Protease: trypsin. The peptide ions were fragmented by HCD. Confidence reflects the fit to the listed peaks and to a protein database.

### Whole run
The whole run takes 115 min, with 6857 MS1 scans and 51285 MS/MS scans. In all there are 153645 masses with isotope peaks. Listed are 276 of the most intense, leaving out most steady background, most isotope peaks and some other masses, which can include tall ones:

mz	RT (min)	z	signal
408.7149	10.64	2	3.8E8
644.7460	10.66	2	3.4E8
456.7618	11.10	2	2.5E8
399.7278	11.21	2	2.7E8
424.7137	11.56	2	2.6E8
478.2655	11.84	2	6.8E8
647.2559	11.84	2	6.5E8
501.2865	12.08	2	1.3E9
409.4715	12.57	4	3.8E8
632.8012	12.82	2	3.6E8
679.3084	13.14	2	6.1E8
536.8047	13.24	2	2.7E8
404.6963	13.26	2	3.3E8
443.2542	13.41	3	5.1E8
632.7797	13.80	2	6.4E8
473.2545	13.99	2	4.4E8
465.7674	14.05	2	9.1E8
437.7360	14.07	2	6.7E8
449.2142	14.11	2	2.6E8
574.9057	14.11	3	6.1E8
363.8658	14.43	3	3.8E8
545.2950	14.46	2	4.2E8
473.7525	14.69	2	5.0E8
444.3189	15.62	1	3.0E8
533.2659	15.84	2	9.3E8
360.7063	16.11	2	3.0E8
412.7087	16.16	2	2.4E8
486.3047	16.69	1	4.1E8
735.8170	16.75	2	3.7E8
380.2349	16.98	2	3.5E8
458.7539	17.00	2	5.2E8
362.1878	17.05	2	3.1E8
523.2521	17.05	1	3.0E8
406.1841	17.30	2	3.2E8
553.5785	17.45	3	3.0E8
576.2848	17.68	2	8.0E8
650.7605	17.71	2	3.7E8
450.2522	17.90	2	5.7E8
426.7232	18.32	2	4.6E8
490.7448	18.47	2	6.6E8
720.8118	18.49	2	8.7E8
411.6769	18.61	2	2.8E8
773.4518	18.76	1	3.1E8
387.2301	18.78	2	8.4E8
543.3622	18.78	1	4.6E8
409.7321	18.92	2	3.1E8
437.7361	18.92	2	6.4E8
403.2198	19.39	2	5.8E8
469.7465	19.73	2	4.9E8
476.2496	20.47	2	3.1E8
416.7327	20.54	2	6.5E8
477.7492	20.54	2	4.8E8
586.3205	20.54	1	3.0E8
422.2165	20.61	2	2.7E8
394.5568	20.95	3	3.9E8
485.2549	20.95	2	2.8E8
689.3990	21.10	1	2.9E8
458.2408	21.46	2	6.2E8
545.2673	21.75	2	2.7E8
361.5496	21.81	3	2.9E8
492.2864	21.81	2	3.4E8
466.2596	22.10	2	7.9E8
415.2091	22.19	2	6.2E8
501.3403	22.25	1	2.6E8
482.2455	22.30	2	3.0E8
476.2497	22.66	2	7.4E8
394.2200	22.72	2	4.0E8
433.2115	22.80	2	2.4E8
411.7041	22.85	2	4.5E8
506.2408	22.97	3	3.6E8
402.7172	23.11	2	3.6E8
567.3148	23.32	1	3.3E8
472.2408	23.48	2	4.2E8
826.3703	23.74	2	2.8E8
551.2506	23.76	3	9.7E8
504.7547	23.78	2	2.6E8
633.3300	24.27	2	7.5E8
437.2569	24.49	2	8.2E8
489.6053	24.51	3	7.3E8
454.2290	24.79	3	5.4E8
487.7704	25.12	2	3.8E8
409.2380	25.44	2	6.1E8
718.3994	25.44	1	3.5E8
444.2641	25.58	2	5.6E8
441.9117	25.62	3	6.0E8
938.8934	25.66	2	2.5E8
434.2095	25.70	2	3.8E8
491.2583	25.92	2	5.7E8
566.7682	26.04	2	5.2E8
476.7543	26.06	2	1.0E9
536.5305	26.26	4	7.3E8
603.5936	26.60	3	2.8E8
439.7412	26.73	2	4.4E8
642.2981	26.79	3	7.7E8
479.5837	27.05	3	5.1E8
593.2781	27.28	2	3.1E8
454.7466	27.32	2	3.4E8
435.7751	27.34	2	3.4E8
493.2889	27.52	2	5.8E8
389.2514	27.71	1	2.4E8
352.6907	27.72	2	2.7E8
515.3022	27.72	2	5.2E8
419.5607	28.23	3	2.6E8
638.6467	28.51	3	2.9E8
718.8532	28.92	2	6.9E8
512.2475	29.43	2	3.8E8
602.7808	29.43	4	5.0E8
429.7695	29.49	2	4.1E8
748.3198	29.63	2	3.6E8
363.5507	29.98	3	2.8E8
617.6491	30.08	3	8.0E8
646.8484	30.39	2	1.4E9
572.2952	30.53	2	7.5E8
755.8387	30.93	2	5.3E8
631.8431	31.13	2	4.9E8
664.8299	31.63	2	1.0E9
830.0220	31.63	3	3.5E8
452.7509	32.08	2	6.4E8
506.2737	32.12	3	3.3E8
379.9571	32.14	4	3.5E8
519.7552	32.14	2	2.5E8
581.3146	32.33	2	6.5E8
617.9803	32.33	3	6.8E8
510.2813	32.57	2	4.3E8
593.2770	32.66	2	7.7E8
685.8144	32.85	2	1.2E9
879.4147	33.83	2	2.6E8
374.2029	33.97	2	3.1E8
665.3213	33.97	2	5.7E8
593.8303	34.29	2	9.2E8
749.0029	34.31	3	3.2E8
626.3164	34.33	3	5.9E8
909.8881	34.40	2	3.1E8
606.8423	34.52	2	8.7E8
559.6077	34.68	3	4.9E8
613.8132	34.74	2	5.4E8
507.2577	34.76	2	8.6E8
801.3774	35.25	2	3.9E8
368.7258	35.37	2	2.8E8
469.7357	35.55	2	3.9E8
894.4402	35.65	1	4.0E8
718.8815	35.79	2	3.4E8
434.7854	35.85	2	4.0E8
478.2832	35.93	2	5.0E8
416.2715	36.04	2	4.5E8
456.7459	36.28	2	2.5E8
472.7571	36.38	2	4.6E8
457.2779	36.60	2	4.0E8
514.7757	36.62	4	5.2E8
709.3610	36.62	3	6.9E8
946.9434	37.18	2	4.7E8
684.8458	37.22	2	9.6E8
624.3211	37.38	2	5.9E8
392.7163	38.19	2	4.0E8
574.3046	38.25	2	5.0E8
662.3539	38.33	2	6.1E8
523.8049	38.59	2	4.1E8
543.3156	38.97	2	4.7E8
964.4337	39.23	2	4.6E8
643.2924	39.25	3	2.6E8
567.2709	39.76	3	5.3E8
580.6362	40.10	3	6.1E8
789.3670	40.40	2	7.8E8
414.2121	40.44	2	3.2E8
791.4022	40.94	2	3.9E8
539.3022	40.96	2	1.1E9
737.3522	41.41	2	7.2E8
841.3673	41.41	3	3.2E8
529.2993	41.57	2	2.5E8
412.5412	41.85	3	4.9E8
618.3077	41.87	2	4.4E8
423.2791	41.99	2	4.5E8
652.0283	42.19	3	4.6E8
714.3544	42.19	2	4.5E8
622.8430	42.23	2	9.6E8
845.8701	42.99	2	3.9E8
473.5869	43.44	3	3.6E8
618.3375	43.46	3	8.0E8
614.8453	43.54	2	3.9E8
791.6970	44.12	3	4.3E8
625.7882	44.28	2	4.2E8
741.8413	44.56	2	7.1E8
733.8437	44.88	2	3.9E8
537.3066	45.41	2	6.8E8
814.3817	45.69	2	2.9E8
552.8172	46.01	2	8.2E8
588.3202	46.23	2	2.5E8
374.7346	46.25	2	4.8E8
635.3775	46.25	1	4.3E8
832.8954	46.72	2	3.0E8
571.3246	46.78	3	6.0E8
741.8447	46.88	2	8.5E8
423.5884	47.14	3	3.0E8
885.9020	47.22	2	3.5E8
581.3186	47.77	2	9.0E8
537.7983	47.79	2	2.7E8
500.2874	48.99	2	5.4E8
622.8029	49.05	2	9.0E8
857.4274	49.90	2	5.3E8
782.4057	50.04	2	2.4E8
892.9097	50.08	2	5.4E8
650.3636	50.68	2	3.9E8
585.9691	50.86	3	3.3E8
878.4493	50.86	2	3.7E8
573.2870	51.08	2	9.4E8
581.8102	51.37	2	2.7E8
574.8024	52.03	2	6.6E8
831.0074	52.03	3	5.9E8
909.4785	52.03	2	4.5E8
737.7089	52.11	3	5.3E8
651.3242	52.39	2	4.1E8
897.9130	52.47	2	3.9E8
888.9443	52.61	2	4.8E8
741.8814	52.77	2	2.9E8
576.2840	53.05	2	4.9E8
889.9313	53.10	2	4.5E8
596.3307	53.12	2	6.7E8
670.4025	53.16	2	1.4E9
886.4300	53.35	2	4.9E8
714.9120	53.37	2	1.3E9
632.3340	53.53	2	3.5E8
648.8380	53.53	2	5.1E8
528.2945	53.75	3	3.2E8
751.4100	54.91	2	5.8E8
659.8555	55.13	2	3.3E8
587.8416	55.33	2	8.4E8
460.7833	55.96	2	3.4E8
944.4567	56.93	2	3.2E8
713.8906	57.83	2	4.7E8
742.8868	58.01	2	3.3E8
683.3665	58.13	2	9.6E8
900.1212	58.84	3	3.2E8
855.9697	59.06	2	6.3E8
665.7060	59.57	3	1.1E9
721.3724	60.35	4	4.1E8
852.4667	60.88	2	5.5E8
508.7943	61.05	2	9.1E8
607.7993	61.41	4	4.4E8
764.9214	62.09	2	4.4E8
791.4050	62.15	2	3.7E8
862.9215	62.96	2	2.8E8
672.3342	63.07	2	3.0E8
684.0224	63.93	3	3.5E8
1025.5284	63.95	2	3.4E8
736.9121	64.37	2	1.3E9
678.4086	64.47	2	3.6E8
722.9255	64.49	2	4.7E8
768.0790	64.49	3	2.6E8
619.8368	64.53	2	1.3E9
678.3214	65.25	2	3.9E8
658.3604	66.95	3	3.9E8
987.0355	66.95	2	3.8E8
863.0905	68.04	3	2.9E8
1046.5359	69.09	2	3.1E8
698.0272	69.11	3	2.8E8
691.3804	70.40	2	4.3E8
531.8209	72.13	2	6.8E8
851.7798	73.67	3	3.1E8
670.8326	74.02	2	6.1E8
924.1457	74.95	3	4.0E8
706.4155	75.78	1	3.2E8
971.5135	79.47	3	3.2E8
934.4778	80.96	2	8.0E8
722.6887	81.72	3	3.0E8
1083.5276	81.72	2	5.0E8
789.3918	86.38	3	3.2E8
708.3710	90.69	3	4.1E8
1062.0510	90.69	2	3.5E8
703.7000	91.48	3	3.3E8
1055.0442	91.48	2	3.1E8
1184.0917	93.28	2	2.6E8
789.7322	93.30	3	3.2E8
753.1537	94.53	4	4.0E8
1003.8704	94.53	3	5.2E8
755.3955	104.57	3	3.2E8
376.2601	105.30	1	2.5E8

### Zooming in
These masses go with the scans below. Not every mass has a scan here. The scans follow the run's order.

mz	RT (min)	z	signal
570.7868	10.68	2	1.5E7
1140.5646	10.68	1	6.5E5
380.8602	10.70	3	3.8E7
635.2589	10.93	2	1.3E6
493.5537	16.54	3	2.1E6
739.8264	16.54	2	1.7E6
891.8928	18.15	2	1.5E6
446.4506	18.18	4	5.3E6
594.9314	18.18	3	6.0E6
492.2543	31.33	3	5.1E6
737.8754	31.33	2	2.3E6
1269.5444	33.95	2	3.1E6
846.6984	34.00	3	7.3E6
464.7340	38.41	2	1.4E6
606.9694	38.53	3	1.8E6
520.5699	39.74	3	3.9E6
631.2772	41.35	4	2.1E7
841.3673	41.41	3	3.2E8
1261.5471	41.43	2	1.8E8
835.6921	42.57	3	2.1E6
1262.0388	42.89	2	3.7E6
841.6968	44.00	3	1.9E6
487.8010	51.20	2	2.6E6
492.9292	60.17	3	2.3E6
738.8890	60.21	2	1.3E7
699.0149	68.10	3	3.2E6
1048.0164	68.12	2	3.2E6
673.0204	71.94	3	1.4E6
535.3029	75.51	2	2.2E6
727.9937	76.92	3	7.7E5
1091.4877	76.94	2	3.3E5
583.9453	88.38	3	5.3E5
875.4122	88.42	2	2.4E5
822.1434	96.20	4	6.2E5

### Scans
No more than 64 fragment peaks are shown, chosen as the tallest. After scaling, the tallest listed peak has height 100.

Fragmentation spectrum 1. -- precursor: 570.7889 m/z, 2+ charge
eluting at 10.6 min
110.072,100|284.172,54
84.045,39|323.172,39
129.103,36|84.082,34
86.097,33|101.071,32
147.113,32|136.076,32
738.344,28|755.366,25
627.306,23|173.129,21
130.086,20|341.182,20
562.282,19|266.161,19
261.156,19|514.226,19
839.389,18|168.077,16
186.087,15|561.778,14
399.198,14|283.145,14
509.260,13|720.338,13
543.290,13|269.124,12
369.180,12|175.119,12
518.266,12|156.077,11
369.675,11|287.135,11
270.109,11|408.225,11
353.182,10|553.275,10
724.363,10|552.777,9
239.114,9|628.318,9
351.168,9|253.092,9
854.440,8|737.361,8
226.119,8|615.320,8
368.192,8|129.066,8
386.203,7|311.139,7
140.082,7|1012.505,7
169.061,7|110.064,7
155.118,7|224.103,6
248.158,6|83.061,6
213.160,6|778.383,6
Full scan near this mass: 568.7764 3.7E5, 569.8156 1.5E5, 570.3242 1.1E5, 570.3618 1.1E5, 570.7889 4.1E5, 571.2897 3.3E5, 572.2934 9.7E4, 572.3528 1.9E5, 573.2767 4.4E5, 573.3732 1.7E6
Explained peaks: y1 +K 147.113, y2 +H 284.172, y3 +D 399.198, y4 +D 514.226, y5 +L 627.306, y6 +Q 755.366, y7 +V 854.440, y9 +GT 1012.505, b2 +QG 186.087, b3 +T 287.135, b4 +V 386.203, y1-H2O 129.103, y1-NH3 130.086, y2-H2O 266.161, y6-H2O 737.361, y6-NH3 738.344, y6-NH3(2+) 369.675, b2-H2O 168.077, b2-NH3 169.061, b3-H2O 269.124, b3-NH3 270.109, b4-H2O 368.192, b4-NH3 369.180, b7-H2O 724.363, b8-H2O 839.389, a1 101.071, parent-H2O(2+) 561.778, internal-DH 253.092, Imm-Q-NH3 84.045, Imm-K-NH3 84.082, Imm-L/I 86.097, Imm-H 110.072, parent-H2O(2+) iso1 562.282
Best hit: QGTVQLDDHK, probability 99%

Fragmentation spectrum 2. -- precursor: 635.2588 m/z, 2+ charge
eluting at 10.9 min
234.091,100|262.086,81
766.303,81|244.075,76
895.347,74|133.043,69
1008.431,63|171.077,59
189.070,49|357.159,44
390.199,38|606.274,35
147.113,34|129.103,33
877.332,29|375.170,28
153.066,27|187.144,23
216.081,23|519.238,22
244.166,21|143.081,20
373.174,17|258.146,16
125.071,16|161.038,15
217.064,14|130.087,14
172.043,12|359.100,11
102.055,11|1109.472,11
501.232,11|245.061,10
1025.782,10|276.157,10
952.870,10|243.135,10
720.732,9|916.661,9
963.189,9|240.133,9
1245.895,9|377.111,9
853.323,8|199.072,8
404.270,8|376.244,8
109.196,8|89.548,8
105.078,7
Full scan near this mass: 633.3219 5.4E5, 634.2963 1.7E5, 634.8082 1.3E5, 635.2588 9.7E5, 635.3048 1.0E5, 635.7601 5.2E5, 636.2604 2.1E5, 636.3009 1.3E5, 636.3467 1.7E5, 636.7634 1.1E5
Explained peaks: y1 +K 147.113, y2 +E 276.157, y3 +N 390.199, y4 +E 519.238, y5 +S 606.274, y6 +C[+57.0215] 766.303, y7 +E 895.347, y8 +L 1008.431, y9 +T 1109.472, b2 +C[+57.0215]T 262.086, b3 +L 375.170, y1-H2O 129.103, y1-NH3 130.087, y2-H2O 258.146, y3-NH3 373.174, y4-H2O 501.232, y7-H2O 877.332, b2-H2O 244.075, b3-H2O 357.159, a1 133.043, a2 234.091, internal-LE 243.135, internal-EC[+57.0215]S-H2O 359.100, internal-EC[+57.0215]S 377.111, Imm-E 102.055
Best hit: C[+57.0215]TLEC[+57.0215]SENEK, probability 99%

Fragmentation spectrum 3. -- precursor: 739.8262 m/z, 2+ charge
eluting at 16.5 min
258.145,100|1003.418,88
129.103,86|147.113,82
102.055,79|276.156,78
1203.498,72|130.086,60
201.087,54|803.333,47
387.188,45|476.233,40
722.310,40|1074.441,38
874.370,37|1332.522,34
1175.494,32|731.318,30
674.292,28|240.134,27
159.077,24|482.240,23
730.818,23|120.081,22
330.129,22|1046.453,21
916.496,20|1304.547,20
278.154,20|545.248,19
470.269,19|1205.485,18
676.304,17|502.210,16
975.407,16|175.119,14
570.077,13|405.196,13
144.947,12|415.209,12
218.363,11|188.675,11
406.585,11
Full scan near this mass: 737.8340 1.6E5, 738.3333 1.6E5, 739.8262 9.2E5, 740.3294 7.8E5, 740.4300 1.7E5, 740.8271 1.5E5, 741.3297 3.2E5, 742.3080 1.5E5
Explained peaks: y1 +K 147.113, y2 +E 276.156, y3 +E 405.196, y4 +A 476.233, y6 +AE 676.304, b5 545.248, b6 +E 674.292, b7 +E 803.333, b8 +A 874.370, b9 +E 1003.418, b9(2+) 502.210, b10 +A 1074.441, b11 +E 1203.498, b12 +E 1332.522, y1-H2O 129.103, y1-NH3 130.086, y2-H2O 258.145, y3-H2O 387.188, y12-H2O 1304.547, a10 1046.453, a11 1175.494, parent-H2O(2+) 730.818, parent-NH3(2+) 731.318, internal-EA 201.087, internal-EEA 330.129, Imm-E 102.055
Best hit: RDAAMEEAEAEEK, probability 99%

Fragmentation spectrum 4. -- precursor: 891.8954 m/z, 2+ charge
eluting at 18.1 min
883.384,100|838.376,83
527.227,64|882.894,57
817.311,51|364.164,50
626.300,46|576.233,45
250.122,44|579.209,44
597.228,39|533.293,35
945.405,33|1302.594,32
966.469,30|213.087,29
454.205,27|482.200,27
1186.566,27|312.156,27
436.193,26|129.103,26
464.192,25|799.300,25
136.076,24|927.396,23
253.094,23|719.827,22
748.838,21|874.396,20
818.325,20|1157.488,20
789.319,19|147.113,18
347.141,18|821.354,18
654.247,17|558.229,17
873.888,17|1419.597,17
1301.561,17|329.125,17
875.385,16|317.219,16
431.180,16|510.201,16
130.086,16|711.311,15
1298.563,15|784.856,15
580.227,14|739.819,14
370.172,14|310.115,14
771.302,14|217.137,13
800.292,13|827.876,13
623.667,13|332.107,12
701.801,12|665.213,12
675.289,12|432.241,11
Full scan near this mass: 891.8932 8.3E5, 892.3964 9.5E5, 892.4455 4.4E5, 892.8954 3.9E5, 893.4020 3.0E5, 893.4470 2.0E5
Explained peaks: y1 +K 147.113, y2 +C 250.122, y3 +N 364.164, y4 +Y 527.227, y5 +V 626.300, y7 +PD 838.376, y8 +K 966.469, y10 +GY 1186.566, y12(2+) +HD 719.827, b5 482.200, b6 +D 597.228, b7 +G 654.247, b8 +Y 817.311, b9 +K 945.405, b11 +PD 1157.488, y1-H2O 129.103, y1-NH3 130.086, y3-NH3 347.141, y4-NH3 510.201, y7-NH3 821.354, y12-NH3(2+) 711.311, y13-NH3(2+) 739.819, b5-H2O 464.192, b6-H2O 579.209, b8-H2O 799.300, b9-H2O 927.396, b13-NH3(2+) 701.801, a5 454.205, a8 789.319, parent-H2O(2+) 882.894, parent-NH3(2+) 883.384, internal-PD 213.087, internal-HD 253.094, internal-GHD 310.115, internal-PDV 312.156, Imm-Y 136.076
Best hit: ESAGHDGYKPDVYNCK, probability 99%

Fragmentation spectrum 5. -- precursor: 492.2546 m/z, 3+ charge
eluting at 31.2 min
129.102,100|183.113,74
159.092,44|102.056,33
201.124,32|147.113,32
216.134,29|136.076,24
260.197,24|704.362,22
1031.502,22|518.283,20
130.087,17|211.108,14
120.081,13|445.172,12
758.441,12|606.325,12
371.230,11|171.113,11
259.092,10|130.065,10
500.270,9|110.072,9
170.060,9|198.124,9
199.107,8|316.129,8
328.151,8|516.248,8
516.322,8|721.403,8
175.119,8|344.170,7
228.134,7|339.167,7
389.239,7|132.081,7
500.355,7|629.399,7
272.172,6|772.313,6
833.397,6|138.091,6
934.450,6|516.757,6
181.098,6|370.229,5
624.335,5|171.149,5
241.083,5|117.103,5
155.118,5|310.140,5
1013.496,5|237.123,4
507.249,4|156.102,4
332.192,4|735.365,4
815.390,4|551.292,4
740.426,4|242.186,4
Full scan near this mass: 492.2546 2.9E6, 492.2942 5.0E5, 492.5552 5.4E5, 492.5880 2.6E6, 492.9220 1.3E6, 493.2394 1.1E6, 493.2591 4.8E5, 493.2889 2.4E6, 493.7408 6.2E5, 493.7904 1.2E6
Explained peaks: y1 +K 147.113, y2 +I 260.197, y3 +E 389.239, y4 +E 518.283, y5 +W 704.362, y6 +E 833.397, y7 +T 934.450, y8 +P 1031.502, y1-H2O 129.102, y1-NH3 130.087, y2-H2O 242.186, y3-H2O 371.230, y4-H2O 500.270, y5-NH3(2+) 344.170, y6-H2O 815.390, y8-H2O 1013.496, y8-H2O(2+) 507.249, b2-H2O 211.108, b6-H2O 624.335, a1 102.056, a2 201.124, internal-PTE-H2O 310.140, internal-PTE 328.151, internal-EWE 445.172, internal-PTEWEE 772.313, Imm-W 159.092
Best hit: EVSKPTEWEEIK, probability 99%

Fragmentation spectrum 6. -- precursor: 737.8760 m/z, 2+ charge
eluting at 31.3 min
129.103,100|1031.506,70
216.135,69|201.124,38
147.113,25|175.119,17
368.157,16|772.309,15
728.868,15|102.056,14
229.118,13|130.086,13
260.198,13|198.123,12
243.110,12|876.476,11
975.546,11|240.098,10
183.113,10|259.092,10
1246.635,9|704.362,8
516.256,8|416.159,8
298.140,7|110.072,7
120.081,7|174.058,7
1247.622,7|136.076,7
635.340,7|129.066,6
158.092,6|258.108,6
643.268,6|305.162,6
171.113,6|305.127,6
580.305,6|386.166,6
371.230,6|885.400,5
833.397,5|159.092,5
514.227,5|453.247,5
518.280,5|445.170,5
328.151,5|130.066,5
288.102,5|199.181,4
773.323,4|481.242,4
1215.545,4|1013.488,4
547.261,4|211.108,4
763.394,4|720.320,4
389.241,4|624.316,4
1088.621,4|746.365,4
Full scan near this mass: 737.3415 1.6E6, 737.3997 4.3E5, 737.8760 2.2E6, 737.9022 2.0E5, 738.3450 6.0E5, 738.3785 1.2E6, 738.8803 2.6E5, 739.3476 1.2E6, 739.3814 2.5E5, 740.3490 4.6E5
Same neutral mass as scan 5, in a different charge state and at about the same time. Shared peaks include that scan's y1, y2, y3, y4, y5, y6 and y8.
Explained peaks: y1 +K 147.113, y2 +I 260.198, y3 +E 389.241, y4 +E 518.280, y5 +W 704.362, y6 +E 833.397, y8 +PT 1031.506, y8(2+) 516.256, y9(2+) +K 580.305, y10 +S 1246.635, b2 +EV 229.118, b10 1215.545, y1-H2O 129.103, y1-NH3 130.086, y3-H2O 371.230, y8-H2O 1013.488, b2-H2O 211.108, b3-H2O 298.140, a1 102.056, a2 201.124, parent-H2O(2+) 728.868, internal-PTE 328.151, internal-EWE 445.170, internal-PTEW 514.227, internal-PTEWE 643.268, Imm-W 159.092
Best hit: EVSKPTEWEEIK, probability 99%

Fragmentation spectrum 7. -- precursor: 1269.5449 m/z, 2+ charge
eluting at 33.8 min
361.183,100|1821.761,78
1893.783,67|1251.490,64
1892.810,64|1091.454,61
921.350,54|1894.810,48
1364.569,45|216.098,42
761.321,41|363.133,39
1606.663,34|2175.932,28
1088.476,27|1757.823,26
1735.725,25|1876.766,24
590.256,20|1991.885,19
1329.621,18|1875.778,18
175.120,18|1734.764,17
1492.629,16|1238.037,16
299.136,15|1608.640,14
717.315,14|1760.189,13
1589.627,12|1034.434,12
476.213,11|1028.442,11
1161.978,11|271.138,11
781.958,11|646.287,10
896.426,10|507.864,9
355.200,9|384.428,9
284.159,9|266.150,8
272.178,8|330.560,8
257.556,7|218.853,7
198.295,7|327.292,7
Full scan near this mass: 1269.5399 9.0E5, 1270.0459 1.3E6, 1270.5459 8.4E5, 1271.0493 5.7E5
Explained peaks: y1 +R 175.120, y3 +GE 361.183, y4 +D 476.213, y5 +N 590.256, y7 +GN 761.321, y8 +C[+57.0215] 921.350, y9 +L 1034.434, y10 +G 1091.454, y11 +C[+57.0215] 1251.490, y12 +L 1364.569, y13 +Q 1492.629, y14 +N 1606.663, y16 +SQ 1821.761, y17 +A 1892.810, y18 +V 1991.885, y20 +PS 2175.932, y20(2+) 1088.476, y21(2+) +M[+15.9949] 1161.978, b2 +TN 216.098, b3 +M[+15.9949] 363.133, b6 +PSV 646.287, b7 +A 717.315, y14-NH3 1589.627, y17-NH3 1875.778, b3-CH4SO 299.136, b10-H2O 1028.442, internal-PSV-H2O 266.150, internal-PSV 284.159, internal-PSVA 355.200, y17-NH3 iso1 1876.766
Best hit: TNM[+15.9949]PSVASQNQLC[+57.0215]GLC[+57.0215]GNNDGER, probability 99%

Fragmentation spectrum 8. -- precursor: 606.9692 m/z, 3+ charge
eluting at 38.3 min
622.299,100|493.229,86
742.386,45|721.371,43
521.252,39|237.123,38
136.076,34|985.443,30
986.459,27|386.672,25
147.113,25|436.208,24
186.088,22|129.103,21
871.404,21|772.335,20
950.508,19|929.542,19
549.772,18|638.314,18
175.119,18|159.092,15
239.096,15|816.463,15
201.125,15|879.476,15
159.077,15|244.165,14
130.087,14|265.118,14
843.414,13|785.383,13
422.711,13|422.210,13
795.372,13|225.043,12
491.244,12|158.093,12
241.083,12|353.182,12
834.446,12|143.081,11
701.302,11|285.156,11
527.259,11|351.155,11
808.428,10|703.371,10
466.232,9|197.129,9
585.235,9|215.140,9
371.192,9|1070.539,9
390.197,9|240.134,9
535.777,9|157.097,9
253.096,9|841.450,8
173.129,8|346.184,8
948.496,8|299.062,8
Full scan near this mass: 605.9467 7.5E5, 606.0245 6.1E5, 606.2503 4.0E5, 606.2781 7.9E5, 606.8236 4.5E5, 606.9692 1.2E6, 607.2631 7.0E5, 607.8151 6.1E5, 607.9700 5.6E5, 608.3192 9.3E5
Explained peaks: y1 +R 175.119, y5 521.252, y6 +T 622.299, y7 +V 721.371, y8 +L 834.446, y9 +N 948.496, b2 +HD 253.096, b5 +RYE 701.302, b5(2+) 351.155, b6 +A 772.335, b6(2+) 386.672, b7 +V 871.404, b7(2+) 436.208, b8 +N 985.443, b8(2+) 493.229, b9(2+) +L 549.772, y1-NH3 158.093, a7 843.414, internal-TG 159.077, internal-VT-CO 173.129, internal-VT 201.125, internal-AVN 285.156, Imm-Y 136.076
Best hit: HDRYEAVNLVTGSMAR, probability 99%

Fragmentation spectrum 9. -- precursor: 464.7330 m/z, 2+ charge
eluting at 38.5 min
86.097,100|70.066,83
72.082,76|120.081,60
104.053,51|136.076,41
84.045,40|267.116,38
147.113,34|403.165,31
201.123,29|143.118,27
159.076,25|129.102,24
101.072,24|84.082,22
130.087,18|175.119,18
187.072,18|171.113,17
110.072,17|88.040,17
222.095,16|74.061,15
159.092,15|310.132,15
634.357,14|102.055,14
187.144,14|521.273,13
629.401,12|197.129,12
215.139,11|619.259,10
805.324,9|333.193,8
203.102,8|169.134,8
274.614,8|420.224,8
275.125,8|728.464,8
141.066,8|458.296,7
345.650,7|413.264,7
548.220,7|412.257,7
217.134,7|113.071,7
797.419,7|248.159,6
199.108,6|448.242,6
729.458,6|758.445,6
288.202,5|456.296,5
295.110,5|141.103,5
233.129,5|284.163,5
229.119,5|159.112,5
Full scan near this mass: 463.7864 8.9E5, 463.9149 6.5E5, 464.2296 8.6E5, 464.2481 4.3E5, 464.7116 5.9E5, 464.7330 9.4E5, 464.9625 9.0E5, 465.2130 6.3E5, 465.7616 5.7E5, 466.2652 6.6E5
Explained peaks: y1 +K 147.113, y2 +W 333.193, y3 +S 420.224, y4 +T 521.273, y5 +I 634.357, y6 +Y 797.419, b2 +MY 295.110, y1-H2O 129.102, y1-NH3 130.087, a2 267.116, Imm-T 74.061, Imm-K-NH3 84.082, Imm-L/I 86.097, Imm-M 104.053, Imm-Y 136.076, Imm-W 159.092
Best hit: MYITSWK, probability 99%
Likely also present: HHASDAADAAQDAFDSVK (4+, m/z 464.71): b2 275.125, y4 448.242, b5 548.220, b6 619.259, b8 805.324

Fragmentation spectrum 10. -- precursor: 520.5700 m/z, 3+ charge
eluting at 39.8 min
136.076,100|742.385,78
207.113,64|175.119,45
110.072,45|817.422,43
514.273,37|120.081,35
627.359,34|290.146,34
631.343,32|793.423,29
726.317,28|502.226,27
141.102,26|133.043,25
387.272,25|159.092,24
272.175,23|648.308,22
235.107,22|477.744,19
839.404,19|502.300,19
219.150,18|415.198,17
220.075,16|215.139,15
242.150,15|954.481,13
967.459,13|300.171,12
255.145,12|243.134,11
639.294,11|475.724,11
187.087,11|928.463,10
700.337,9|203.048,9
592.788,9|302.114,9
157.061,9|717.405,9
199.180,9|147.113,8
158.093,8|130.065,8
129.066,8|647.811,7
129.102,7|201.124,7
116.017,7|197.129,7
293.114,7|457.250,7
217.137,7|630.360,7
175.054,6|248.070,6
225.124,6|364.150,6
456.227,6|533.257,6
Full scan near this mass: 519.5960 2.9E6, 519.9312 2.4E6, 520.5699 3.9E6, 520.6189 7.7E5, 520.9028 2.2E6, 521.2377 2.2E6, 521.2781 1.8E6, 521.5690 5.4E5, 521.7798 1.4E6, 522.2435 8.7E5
Explained peaks: y1 +R 175.119, y3 +LV 387.272, y4 +D 502.300, y5 +E 631.343, y6 +W 817.422, y7 +H 954.481, y7(2+) 477.744, y9(2+) +TE 592.788, y11(2+) +SQ 700.337, b2 +C[+57.0215]S 248.070, y1-NH3 158.093, y8-H2O(2+) 533.257, y10-H2O(2+) 647.811, y10-NH3(2+) 648.308, a1 133.043, a2 220.075, Imm-H 110.072, Imm-W 159.092
Best hit: C[+57.0215]SQTEHWEDLVR, probability 99%

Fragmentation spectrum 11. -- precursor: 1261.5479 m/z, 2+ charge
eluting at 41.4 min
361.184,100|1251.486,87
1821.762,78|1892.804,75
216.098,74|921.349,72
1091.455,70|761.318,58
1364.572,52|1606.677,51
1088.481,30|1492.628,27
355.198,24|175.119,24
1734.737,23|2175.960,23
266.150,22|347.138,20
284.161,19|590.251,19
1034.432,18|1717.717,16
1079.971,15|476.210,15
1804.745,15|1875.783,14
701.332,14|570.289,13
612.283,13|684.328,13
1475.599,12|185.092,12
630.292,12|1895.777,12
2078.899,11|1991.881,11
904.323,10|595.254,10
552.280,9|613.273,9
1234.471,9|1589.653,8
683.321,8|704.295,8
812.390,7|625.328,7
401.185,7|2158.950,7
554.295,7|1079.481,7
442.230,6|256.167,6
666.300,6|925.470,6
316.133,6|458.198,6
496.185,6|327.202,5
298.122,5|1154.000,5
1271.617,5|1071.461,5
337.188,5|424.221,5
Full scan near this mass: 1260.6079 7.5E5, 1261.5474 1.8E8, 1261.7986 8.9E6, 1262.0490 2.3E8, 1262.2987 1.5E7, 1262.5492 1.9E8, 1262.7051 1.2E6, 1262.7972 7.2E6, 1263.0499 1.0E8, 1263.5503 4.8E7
Against scan 7, the neutral mass is about 15.99 Da lighter. The peaks in common include that scan's y12, y13, y14, y16, y17, y18, y20 and y20(2+). Moved by the same mass, divided by the ion's charge: scan 7's b3 to 347.138, b6 to 630.292, b7 to 701.332, y21(2+) to 1154.000.
Explained peaks: y1 +R 175.119, y3 +GE 361.184, y4 +D 476.210, y5 +N 590.251, y6 +N 704.295, y7 +G 761.318, y8 +C[+57.0215] 921.349, y9 +L 1034.432, y10 +G 1091.455, y11 +C[+57.0215] 1251.486, y12 +L 1364.572, y13 +Q 1492.628, y14 +N 1606.677, y15 +Q 1734.737, y16 +S 1821.762, y17 +A 1892.804, y18 +V 1991.881, y19 +S 2078.899, y20 +P 2175.960, y20(2+) 1088.481, y21(2+) +M 1154.000, b2 +TN 216.098, b3 +M 347.138, b6 +PSV 630.292, b7 +A 701.332, b12 1271.617, y4-H2O 458.198, y8-NH3 904.323, y13-NH3 1475.599, y14-NH3 1589.653, y15-NH3 1717.717, y16-NH3 1804.745, y17-NH3 1875.783, y20-H2O(2+) 1079.481, y20-NH3(2+) 1079.971, b6-H2O 612.283, b7-H2O 683.321, internal-PS 185.092, internal-PSV-H2O 266.150, internal-PSV 284.161, internal-MPS-H2O 298.122, internal-MPS 316.133, internal-PSVA 355.198, internal-PSVAS 442.230, internal-PSVASQ 570.289
Best hit: TNMPSVASQNQLC[+57.0215]GLC[+57.0215]GNNDGER, probability 99%

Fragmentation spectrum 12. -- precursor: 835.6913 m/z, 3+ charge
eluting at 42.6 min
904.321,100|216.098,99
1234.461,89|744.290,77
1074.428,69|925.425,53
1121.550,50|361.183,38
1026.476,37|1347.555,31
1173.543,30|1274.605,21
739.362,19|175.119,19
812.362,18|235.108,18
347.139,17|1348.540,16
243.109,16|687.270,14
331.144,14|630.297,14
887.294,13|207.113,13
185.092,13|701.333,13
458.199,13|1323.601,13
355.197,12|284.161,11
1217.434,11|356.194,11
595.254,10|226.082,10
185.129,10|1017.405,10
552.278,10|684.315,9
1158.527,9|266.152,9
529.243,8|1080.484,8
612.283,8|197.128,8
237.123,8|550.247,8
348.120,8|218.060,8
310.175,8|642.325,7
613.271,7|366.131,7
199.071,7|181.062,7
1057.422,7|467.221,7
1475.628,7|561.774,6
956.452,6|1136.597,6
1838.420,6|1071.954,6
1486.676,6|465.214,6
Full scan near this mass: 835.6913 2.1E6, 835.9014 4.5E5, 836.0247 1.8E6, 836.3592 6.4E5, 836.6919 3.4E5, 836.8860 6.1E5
Explained peaks: y1 +R 175.119, y3 +GE 361.183, y6 +N[-17.0265]ND 687.270, y7 +G 744.290, y8 +C[+57.0215] 904.321, y9 +L 1017.405, y10 +G 1074.428, y11 +C[+57.0215] 1234.461, y12 +L 1347.555, b2 +TN 216.098, b3 +M 347.139, b6 +PSV 630.297, b7 +A 701.333, b11 1158.527, y4-H2O 458.199, y8-NH3 887.294, y11-NH3 1217.434, b2-NH3 199.071, b6-H2O 612.283, b6-NH3 613.271, internal-PS 185.092, internal-C[+57.0215]G 218.060, internal-QN 243.109, internal-PSV-H2O 266.152, internal-PSV 284.161, internal-LC[+57.0215]G 331.144, internal-PSVA 355.197, internal-NQL 356.194
Best hit: TNMPSVASQNQLC[+57.0215]GLC[+57.0215]GN[-17.0265]NDGER, probability 35% / TNMPSVASQNQLC[+57.0215]GLC[+57.0215]GNN[-17.0265]DGER, probability 35%
These differ only in where the modification sits.

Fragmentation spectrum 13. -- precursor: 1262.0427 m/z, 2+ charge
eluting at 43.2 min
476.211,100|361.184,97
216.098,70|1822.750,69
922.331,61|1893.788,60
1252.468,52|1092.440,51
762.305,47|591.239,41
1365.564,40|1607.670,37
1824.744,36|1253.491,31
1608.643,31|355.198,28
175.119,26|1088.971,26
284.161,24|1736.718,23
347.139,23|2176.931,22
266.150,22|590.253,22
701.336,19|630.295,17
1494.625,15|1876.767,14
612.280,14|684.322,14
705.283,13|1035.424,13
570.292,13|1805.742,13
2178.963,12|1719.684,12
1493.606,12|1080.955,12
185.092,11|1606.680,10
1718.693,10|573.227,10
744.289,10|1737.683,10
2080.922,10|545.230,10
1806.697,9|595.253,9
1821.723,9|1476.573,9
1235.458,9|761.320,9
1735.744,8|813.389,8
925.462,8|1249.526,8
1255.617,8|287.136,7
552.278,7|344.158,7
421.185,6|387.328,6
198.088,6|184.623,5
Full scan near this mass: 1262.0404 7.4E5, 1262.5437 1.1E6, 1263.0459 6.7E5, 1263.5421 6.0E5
Relative to scan 11, the neutral mass is about 0.99 Da heavier. Shared peaks include that scan's b2, b3, b6, b7, y1, y3, y4 and y5. Moved by the same mass: scan 11's y6 to 705.283, y7 to 762.305, y8 to 922.331, y9 to 1035.424, y10 to 1092.440.
Explained peaks: y1 +R 175.119, y3 +GE 361.184, y4 +D 476.211, y5 +N 590.253, y6 +N[+0.9840] 705.283, y7 +G 762.305, y8 +C[+57.0215] 922.331, y9 +L 1035.424, y10 +G 1092.440, y11 +C[+57.0215] 1252.468, y12 +L 1365.564, y13 +Q 1493.606, y14 +N 1607.670, y15 +Q 1735.744, y16 +S 1822.750, y17 +A 1893.788, y20 +PSV 2176.931, y20(2+) 1088.971, b2 +TN 216.098, b3 +M 347.139, b6 +PSV 630.295, b7 +A 701.336, y2-NH3 287.136, y3-NH3 344.158, y5-NH3 573.227, y7-H2O 744.289, y11-NH3 1235.458, y13-NH3 1476.573, y15-NH3 1718.693, y16-NH3 1805.742, y17-NH3 1876.767, b2-H2O 198.088, b6-H2O 612.280, internal-PS 185.092, internal-PSV-H2O 266.150, internal-PSV 284.161, internal-PSVA 355.198, internal-PSVASQ 570.292, y15-NH3 iso1 1719.684
Best hit: TNMPSVASQNQLC[+57.0215]GLC[+57.0215]GN[+0.9840]NDGER, probability 75% / TNMPSVASQNQLC[+57.0215]GLC[+57.0215]GNN[+0.9840]DGER, probability 25%
These differ only in where the modification sits.

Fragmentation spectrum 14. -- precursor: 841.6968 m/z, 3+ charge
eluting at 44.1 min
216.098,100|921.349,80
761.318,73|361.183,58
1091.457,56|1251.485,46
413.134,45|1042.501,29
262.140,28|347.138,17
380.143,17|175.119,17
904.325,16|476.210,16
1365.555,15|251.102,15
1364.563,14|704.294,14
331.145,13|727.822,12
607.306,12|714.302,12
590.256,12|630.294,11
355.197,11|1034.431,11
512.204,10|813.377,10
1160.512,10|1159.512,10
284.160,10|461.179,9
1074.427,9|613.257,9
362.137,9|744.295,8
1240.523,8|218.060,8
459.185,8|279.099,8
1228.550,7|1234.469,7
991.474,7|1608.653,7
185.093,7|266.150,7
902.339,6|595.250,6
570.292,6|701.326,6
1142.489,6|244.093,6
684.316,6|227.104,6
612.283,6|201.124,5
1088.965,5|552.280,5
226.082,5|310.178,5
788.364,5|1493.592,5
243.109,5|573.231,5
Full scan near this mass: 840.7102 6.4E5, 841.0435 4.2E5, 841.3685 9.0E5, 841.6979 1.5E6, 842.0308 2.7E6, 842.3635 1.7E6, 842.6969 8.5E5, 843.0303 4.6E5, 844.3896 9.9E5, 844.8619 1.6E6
Explained peaks: y1 +R 175.119, y3 +GE 361.183, y4 +D 476.210, y5 +N 590.256, y6 +N 704.294, y7 +G 761.318, y8 +C[+57.0215] 921.349, y8(2+) 461.179, y9 +L 1034.431, y10 +G 1091.457, y11 +C[+57.0215] 1251.485, y12 +L 1364.563, y20(2+) 1088.965, b2 +TN 216.098, b3 +M 347.138, b6 +PSV 630.294, b7 +A 701.326, b8 +S 788.364, b11 +QN[+0.9840]Q 1159.512, y4-NH3 459.185, y5-NH3 573.231, y7-NH3 744.295, y8-NH3 904.325, y10-NH3 1074.427, y11-NH3 1234.469, b6-H2O 612.283, b6-NH3 613.257, b11-NH3 1142.489, internal-PS 185.093, internal-C[+57.0215]G 218.060, internal-QN[+0.9840] 244.093, internal-PSV-H2O 266.150, internal-PSV 284.160, internal-LC[+57.0215]G 331.145, internal-PSVA 355.197, internal-PSVASQ 570.292, b11 iso1 1160.512, y12 iso1 1365.555
Best hit: TNMPSVASQN[+0.9840]QLC[+57.0215]GLC[+57.0215]GNNDGER, probability 40% / TNMPSVASQNQ[+0.9840]LC[+57.0215]GLC[+57.0215]GNNDGER, probability 30% / TNMPSVASQ[+0.9840]NQLC[+57.0215]GLC[+57.0215]GNNDGER, probability 30%
These differ only in where the modification sits.

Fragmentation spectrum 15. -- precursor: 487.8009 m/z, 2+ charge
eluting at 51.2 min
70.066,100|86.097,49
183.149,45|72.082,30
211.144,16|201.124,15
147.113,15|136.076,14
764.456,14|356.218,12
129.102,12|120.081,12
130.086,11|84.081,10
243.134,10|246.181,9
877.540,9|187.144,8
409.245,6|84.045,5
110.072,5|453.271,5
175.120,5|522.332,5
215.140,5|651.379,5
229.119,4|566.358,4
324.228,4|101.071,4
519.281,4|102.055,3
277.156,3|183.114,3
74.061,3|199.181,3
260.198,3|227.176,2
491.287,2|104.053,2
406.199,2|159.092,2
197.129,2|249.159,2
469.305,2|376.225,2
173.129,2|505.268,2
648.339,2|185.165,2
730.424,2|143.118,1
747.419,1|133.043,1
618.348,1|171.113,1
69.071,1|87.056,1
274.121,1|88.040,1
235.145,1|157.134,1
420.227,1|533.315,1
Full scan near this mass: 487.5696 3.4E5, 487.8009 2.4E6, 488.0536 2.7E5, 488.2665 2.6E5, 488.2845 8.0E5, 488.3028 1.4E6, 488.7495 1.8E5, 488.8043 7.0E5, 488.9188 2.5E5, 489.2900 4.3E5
Explained peaks: y1 +K 147.113, y2 +V 246.181, y3 +Y 409.245, y4 +L 522.332, y6 +LE 764.456, y7 +L 877.540, b2 +PL 211.144, b3 +L 324.228, b4 +E 453.271, b5 +L 566.358, y1-H2O 129.102, y1-NH3 130.086, a2 183.149, internal-LL-CO 199.181, internal-LE-CO 215.140, internal-LL 227.176, internal-LE 243.134, internal-LY-CO 249.159, internal-LY 277.156, internal-LLE 356.218, internal-LYV 376.225, internal-ELY 406.199, internal-LLEL 469.305, internal-ELYV 505.268, internal-LELY 519.281, Imm-P 70.066, Imm-V 72.082, Imm-E-H2O 84.045, Imm-K-NH3 84.081, Imm-L/I 86.097, Imm-E 102.055, Imm-Y 136.076
Best hit: PLLELYVK, probability 99%

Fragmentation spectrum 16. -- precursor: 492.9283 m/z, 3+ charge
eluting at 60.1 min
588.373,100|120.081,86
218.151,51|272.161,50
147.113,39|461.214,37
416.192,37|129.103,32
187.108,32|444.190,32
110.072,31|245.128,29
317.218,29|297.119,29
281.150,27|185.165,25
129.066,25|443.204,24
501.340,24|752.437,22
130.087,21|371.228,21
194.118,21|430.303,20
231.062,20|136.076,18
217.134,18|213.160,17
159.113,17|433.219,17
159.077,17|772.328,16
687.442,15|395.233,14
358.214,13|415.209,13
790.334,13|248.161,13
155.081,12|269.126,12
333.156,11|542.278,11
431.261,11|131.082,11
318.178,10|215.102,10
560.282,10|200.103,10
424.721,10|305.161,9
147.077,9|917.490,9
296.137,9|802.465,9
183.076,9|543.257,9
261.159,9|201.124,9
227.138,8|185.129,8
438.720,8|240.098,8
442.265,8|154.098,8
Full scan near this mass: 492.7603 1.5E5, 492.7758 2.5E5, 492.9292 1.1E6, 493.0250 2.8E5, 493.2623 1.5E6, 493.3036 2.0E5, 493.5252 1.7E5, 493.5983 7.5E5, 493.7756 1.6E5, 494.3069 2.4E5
Explained peaks: y1 +K 147.113, y2 +A 218.151, y3 +V 317.218, y3(2+) 159.113, y4 +L 430.303, y5 +A 501.340, y6 +S 588.373, y7 +V 687.442, y8 +D 802.465, y9 +D 917.490, b2 +QA 200.103, b5 +GGF 461.214, b6 +V 560.282, b8 +DD 790.334, y1-H2O 129.103, y1-NH3 130.087, y2-NH3 201.124, b2-NH3 183.076, b3-NH3 240.098, b4-H2O 296.137, b4-NH3 297.119, b5-H2O 443.204, b5-NH3 444.190, b6-H2O 542.278, b6-NH3 543.257, b8-H2O 772.328, a5 433.219, internal-AG 129.066, internal-SA-CO 131.082, internal-SA 159.077, internal-AL 185.129, internal-LV-CO 185.165, internal-VS 187.108, internal-LV 213.160, internal-VD 215.102, internal-DD 231.062, internal-SAL 272.161, internal-AGGF 333.156, internal-VSAL 371.228, Imm-F 120.081
Best hit: QAGGFVDDVSALVAK, probability 99%

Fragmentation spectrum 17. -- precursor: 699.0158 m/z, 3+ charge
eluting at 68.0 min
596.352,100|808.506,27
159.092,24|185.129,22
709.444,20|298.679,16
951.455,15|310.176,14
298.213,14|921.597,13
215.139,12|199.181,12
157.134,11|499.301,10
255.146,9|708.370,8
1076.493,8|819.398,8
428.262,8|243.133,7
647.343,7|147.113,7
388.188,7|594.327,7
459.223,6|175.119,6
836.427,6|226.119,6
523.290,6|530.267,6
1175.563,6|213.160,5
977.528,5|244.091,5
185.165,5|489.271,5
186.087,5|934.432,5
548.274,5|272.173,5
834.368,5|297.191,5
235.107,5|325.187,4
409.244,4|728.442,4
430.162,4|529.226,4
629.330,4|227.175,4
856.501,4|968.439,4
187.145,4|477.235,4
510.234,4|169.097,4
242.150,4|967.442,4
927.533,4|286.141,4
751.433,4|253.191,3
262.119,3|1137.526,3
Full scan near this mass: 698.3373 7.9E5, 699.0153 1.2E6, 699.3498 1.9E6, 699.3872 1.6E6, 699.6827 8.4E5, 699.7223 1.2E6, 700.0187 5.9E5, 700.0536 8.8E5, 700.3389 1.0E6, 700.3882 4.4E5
Explained peaks: y1 +K 147.113, y2 +Y 310.176, y3 +V 409.244, y4 +N 523.290, y5 +A 594.327, y6 +N 708.370, y7 +Q 836.427, y8 +D 951.455, y9 +W 1137.526, b2 +LA 185.129, b3 +L 298.213, y7-NH3 819.398, y8-NH3 934.432, a2 157.134, internal-IGD 286.141, Imm-W 159.092
Best hit: LALIGDFNNWDQNANVYK, probability 99%
Likely also present: ELYAAVENADVIVIPAGVPR (3+, m/z 699.39): y1 175.119, b2 243.133, y2 272.173, y4 428.262, b4 477.235, y5 499.301, b5 548.274, y6 596.352, b6 647.343, y8 808.506, b10 1076.493, b11 1175.563

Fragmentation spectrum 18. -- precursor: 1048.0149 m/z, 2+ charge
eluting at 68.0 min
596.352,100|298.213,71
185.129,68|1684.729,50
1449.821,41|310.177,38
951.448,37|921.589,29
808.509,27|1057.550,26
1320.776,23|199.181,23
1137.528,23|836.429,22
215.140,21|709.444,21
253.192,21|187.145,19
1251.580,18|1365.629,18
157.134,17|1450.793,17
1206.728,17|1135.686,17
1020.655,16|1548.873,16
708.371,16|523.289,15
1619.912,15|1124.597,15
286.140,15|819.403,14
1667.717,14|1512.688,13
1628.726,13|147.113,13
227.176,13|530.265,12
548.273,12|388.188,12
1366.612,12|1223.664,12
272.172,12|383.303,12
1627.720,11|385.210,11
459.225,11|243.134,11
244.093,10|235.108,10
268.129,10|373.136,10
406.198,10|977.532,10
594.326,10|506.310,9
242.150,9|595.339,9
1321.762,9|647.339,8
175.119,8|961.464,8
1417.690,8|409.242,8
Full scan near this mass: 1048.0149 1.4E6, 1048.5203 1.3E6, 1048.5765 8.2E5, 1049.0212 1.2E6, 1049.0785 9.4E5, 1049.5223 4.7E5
The same neutral mass as scan 17, in a different charge state and at about the same time. Shared peaks include scan 17's y2, y3, y4, y5, y6, y7, y8 and y9.
Explained peaks: y1 +K 147.113, y2 +Y 310.177, y3 +V 409.242, y4 +N 523.289, y5 +A 594.326, y6 +N 708.371, y7 +Q 836.429, y8 +D 951.448, y9 +W 1137.528, y10 +N 1251.580, y11 +N 1365.629, y12 +F 1512.688, y13 +D 1627.720, y14 +G 1684.729, b2 +LA 185.129, b3 +L 298.213, y7-NH3 819.403, y14-NH3 1667.717, a2 157.134, internal-IGD 286.140, y13 iso1 1628.726
Best hit: LALIGDFNNWDQNANVYK, probability 99%
Likely also present: ELYAAVENADVIVIPAGVPR (2+, m/z 1048.57): y1 175.119, b2 243.134, y2 272.172, b3 406.198, b5 548.273, y6 596.352, b6 647.339, y8 808.509, y9 921.589, b9 961.464, y10 1020.655, y11 1135.686, y12 1206.728, y15 1548.873, y16 1619.912

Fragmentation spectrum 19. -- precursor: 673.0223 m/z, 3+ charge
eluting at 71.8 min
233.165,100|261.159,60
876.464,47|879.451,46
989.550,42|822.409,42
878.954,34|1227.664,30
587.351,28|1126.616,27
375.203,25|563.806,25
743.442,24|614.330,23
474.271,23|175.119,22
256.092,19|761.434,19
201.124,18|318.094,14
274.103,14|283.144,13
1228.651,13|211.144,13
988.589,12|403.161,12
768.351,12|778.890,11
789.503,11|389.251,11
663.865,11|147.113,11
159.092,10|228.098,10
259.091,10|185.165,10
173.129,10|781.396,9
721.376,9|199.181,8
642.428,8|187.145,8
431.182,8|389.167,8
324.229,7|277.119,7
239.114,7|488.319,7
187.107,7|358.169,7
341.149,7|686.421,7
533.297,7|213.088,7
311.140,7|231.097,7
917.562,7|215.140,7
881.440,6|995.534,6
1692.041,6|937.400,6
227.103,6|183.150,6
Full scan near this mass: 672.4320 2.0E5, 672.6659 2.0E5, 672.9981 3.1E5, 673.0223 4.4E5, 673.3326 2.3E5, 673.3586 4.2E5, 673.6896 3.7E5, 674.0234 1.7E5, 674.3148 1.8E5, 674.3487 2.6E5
Explained peaks: y1 +R 175.119, y3 +LT 389.251, y4 +V 488.319, y6 +C[+57.0215]L 761.434, y7 +D 876.464, y8 +I 989.550, y9 +H 1126.616, y9(2+) 563.806, y10 +T 1227.664, y10(2+) 614.330, y11(2+) +V 663.865, y12(2+) +D 721.376, y13(2+) +D 778.890, y14(2+) +S 822.409, y15(2+) +I 878.954, b2 +FL 261.159, a2 233.165, internal-IS-CO 173.129, internal-LT-CO 187.145, internal-IS 201.124, internal-LT 215.140, internal-TH 239.114, internal-SDD 318.094, y15(2+) iso1 879.451
Best hit: FLISDDVTHIDC[+57.0215]LVLTR, probability 99%
Likely also present: DGTFIYFEDNAGVIVNNK (3+, m/z 672.66): y1 147.113, b3 274.103, y4 474.271, y5 587.351, y6 686.421, y7 743.442

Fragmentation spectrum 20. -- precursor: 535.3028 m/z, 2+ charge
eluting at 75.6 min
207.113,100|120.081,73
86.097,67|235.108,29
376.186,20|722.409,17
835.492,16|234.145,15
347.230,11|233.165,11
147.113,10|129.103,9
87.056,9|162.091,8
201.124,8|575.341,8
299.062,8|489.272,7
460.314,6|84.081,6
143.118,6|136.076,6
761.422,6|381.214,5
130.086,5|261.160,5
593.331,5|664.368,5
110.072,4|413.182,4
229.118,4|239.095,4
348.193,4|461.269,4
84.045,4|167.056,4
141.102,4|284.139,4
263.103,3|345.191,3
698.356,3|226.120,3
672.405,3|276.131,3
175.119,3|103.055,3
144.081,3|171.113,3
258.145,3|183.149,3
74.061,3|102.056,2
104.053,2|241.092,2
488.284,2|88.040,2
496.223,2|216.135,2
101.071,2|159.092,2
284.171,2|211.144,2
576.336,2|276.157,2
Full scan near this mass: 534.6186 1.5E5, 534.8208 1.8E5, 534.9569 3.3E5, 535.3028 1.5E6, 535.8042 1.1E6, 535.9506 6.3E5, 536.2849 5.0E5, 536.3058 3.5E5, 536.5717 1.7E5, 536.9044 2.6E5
Explained peaks: y1 +K 147.113, y2 +S 234.145, y3 +L 347.230, y4 +I 460.314, y5 +D 575.341, y6 +F 722.409, y7 +L 835.492, b2 +SF 235.108, b3 +L 348.193, y1-H2O 129.103, y1-NH3 130.086, y2-H2O 216.135, a2 207.113, internal-LS 201.124, internal-DI 229.118, internal-FL-CO 233.165, internal-FL 261.160, internal-FD 263.103, internal-LFD 376.186, internal-LFDI 489.272, Imm-K-NH3 84.081, Imm-L/I 86.097, Imm-D 88.040, Imm-F 120.081
Best hit: SFLFDILSK, probability 99%
Likely also present: LPWETAFPAGFLEK (3+, m/z 535.95): b2 211.144, y2 276.157, y5 593.331, y6 664.368, b6 698.356, y7 761.422

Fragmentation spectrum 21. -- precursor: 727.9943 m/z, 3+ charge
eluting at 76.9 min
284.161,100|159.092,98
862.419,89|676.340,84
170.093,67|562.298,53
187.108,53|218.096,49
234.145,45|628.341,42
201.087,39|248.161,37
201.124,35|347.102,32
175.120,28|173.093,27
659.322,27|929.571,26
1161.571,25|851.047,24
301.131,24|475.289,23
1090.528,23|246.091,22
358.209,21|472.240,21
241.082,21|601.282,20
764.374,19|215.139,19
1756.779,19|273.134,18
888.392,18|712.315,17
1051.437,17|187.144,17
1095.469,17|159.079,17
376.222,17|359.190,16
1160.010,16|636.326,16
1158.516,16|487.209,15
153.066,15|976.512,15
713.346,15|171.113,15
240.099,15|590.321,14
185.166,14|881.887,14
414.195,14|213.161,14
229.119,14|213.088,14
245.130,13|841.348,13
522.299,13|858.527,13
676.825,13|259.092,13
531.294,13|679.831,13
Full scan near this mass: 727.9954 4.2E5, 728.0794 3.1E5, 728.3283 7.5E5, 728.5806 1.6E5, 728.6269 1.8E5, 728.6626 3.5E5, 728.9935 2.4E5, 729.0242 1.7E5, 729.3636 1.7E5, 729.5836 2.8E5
Explained peaks: y2 +TK 248.161, y3 +Q 376.222, y4 +W 562.298, y5 +N 676.340, y6 +W 862.419, y8 +DL 1090.528, y9 +A 1161.571, b2 +AE 201.087, b5 +TGL 472.240, b6 +E 601.282, y3-H2O 358.209, y3-NH3 359.190, y5-NH3 659.322, b7-H2O 712.315, a2 173.093, internal-C[+57.0215]AD 347.102, internal-WNW 487.209, Imm-W 159.092
Best hit: AETGLEEMC[+57.0215]ADLWNWQTK, probability 99%

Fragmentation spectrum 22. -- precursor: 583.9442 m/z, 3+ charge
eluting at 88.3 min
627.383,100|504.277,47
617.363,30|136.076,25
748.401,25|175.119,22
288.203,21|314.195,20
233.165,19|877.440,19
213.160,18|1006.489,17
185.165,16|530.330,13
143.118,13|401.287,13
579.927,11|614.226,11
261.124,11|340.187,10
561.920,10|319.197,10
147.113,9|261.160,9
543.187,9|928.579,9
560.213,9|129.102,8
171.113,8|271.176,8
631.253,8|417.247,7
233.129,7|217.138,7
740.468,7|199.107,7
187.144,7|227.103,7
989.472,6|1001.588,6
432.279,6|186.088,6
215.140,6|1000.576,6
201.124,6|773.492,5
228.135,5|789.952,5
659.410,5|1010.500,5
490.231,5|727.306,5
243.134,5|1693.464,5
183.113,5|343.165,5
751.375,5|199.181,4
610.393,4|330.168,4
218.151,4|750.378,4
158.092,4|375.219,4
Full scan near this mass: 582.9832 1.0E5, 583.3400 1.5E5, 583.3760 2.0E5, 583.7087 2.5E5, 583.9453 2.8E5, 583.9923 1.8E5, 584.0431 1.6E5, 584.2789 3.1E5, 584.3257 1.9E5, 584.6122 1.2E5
Explained peaks: y1 +R 175.119, y2 +L 288.203, y3 +E 417.247, y4 +S 504.277, y5 +I 617.363, y6 +M 748.401, y7 +E 877.440, y8 +E 1006.489, b2 +AN 186.088, b6 560.213, b7 +A 631.253, y2-NH3 271.176, y8-NH3 989.472, b6-NH3 543.187, b7-NH3 614.226, b8-NH3 727.306, a2 158.092, internal-ISE 330.168
Best hit: ANECAAAIEEMISELR, probability 99%

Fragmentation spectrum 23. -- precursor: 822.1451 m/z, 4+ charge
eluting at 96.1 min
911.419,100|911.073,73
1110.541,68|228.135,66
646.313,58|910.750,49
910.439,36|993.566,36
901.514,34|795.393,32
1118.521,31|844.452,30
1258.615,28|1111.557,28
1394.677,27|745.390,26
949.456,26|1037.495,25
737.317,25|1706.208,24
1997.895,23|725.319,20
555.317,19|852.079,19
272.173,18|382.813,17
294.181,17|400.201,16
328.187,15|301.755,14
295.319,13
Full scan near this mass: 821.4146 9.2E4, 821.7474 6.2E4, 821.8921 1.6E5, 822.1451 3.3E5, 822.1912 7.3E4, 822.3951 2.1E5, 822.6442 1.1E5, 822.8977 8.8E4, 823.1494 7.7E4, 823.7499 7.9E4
Explained peaks: y2 +FK 294.181, y8 795.393, y11 +SLD 1110.541, y13 +HF 1394.677, y20(2+) 1118.521, y24(3+) 910.750, b3 +DVL 328.187, b5 +NL 555.317
Best hit: DVLNLPMEHYASMLFEHFSLDSGATNAFK isolated at M+1, probability 90%

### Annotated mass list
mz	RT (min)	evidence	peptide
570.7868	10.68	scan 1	QGTVQLDDHK
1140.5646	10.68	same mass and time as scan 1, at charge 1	QGTVQLDDHK
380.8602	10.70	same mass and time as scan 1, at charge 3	QGTVQLDDHK
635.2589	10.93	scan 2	C[+57.0215]TLEC[+57.0215]SENEK
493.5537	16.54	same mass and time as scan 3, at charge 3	RDAAMEEAEAEEK
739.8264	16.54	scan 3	RDAAMEEAEAEEK
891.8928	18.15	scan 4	ESAGHDGYKPDVYNCK
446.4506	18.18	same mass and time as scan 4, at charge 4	ESAGHDGYKPDVYNCK
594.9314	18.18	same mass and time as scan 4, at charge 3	ESAGHDGYKPDVYNCK
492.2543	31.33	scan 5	EVSKPTEWEEIK
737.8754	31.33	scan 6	EVSKPTEWEEIK
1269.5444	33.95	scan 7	TNM[+15.9949]PSVASQNQLC[+57.0215]GLC[+57.0215]GNNDGER
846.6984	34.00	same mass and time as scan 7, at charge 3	TNM[+15.9949]PSVASQNQLC[+57.0215]GLC[+57.0215]GNNDGER
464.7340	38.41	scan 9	MYITSWK
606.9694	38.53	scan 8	HDRYEAVNLVTGSMAR
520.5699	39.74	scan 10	C[+57.0215]SQTEHWEDLVR
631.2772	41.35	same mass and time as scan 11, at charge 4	TNMPSVASQNQLC[+57.0215]GLC[+57.0215]GNNDGER
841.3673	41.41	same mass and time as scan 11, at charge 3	TNMPSVASQNQLC[+57.0215]GLC[+57.0215]GNNDGER
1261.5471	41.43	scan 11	TNMPSVASQNQLC[+57.0215]GLC[+57.0215]GNNDGER
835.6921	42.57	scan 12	TNMPSVASQNQLC[+57.0215]GLC[+57.0215]GN[-17.0265]NDGER (only a guess)
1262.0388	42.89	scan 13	TNMPSVASQNQLC[+57.0215]GLC[+57.0215]GN[+0.9840]NDGER (site uncertain)
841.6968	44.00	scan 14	TNMPSVASQN[+0.9840]QLC[+57.0215]GLC[+57.0215]GNNDGER (site uncertain)
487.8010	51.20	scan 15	PLLELYVK
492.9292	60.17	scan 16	QAGGFVDDVSALVAK
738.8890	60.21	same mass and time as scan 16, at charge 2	QAGGFVDDVSALVAK
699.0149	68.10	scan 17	LALIGDFNNWDQNANVYK
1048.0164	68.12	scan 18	LALIGDFNNWDQNANVYK
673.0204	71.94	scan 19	FLISDDVTHIDC[+57.0215]LVLTR
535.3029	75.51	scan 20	SFLFDILSK
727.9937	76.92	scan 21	AETGLEEMC[+57.0215]ADLWNWQTK
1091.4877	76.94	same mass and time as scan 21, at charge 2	AETGLEEMC[+57.0215]ADLWNWQTK
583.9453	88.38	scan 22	ANECAAAIEEMISELR
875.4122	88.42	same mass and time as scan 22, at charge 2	ANECAAAIEEMISELR
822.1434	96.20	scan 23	DVLNLPMEHYASMLFEHFSLDSGATNAFK isolated at M+1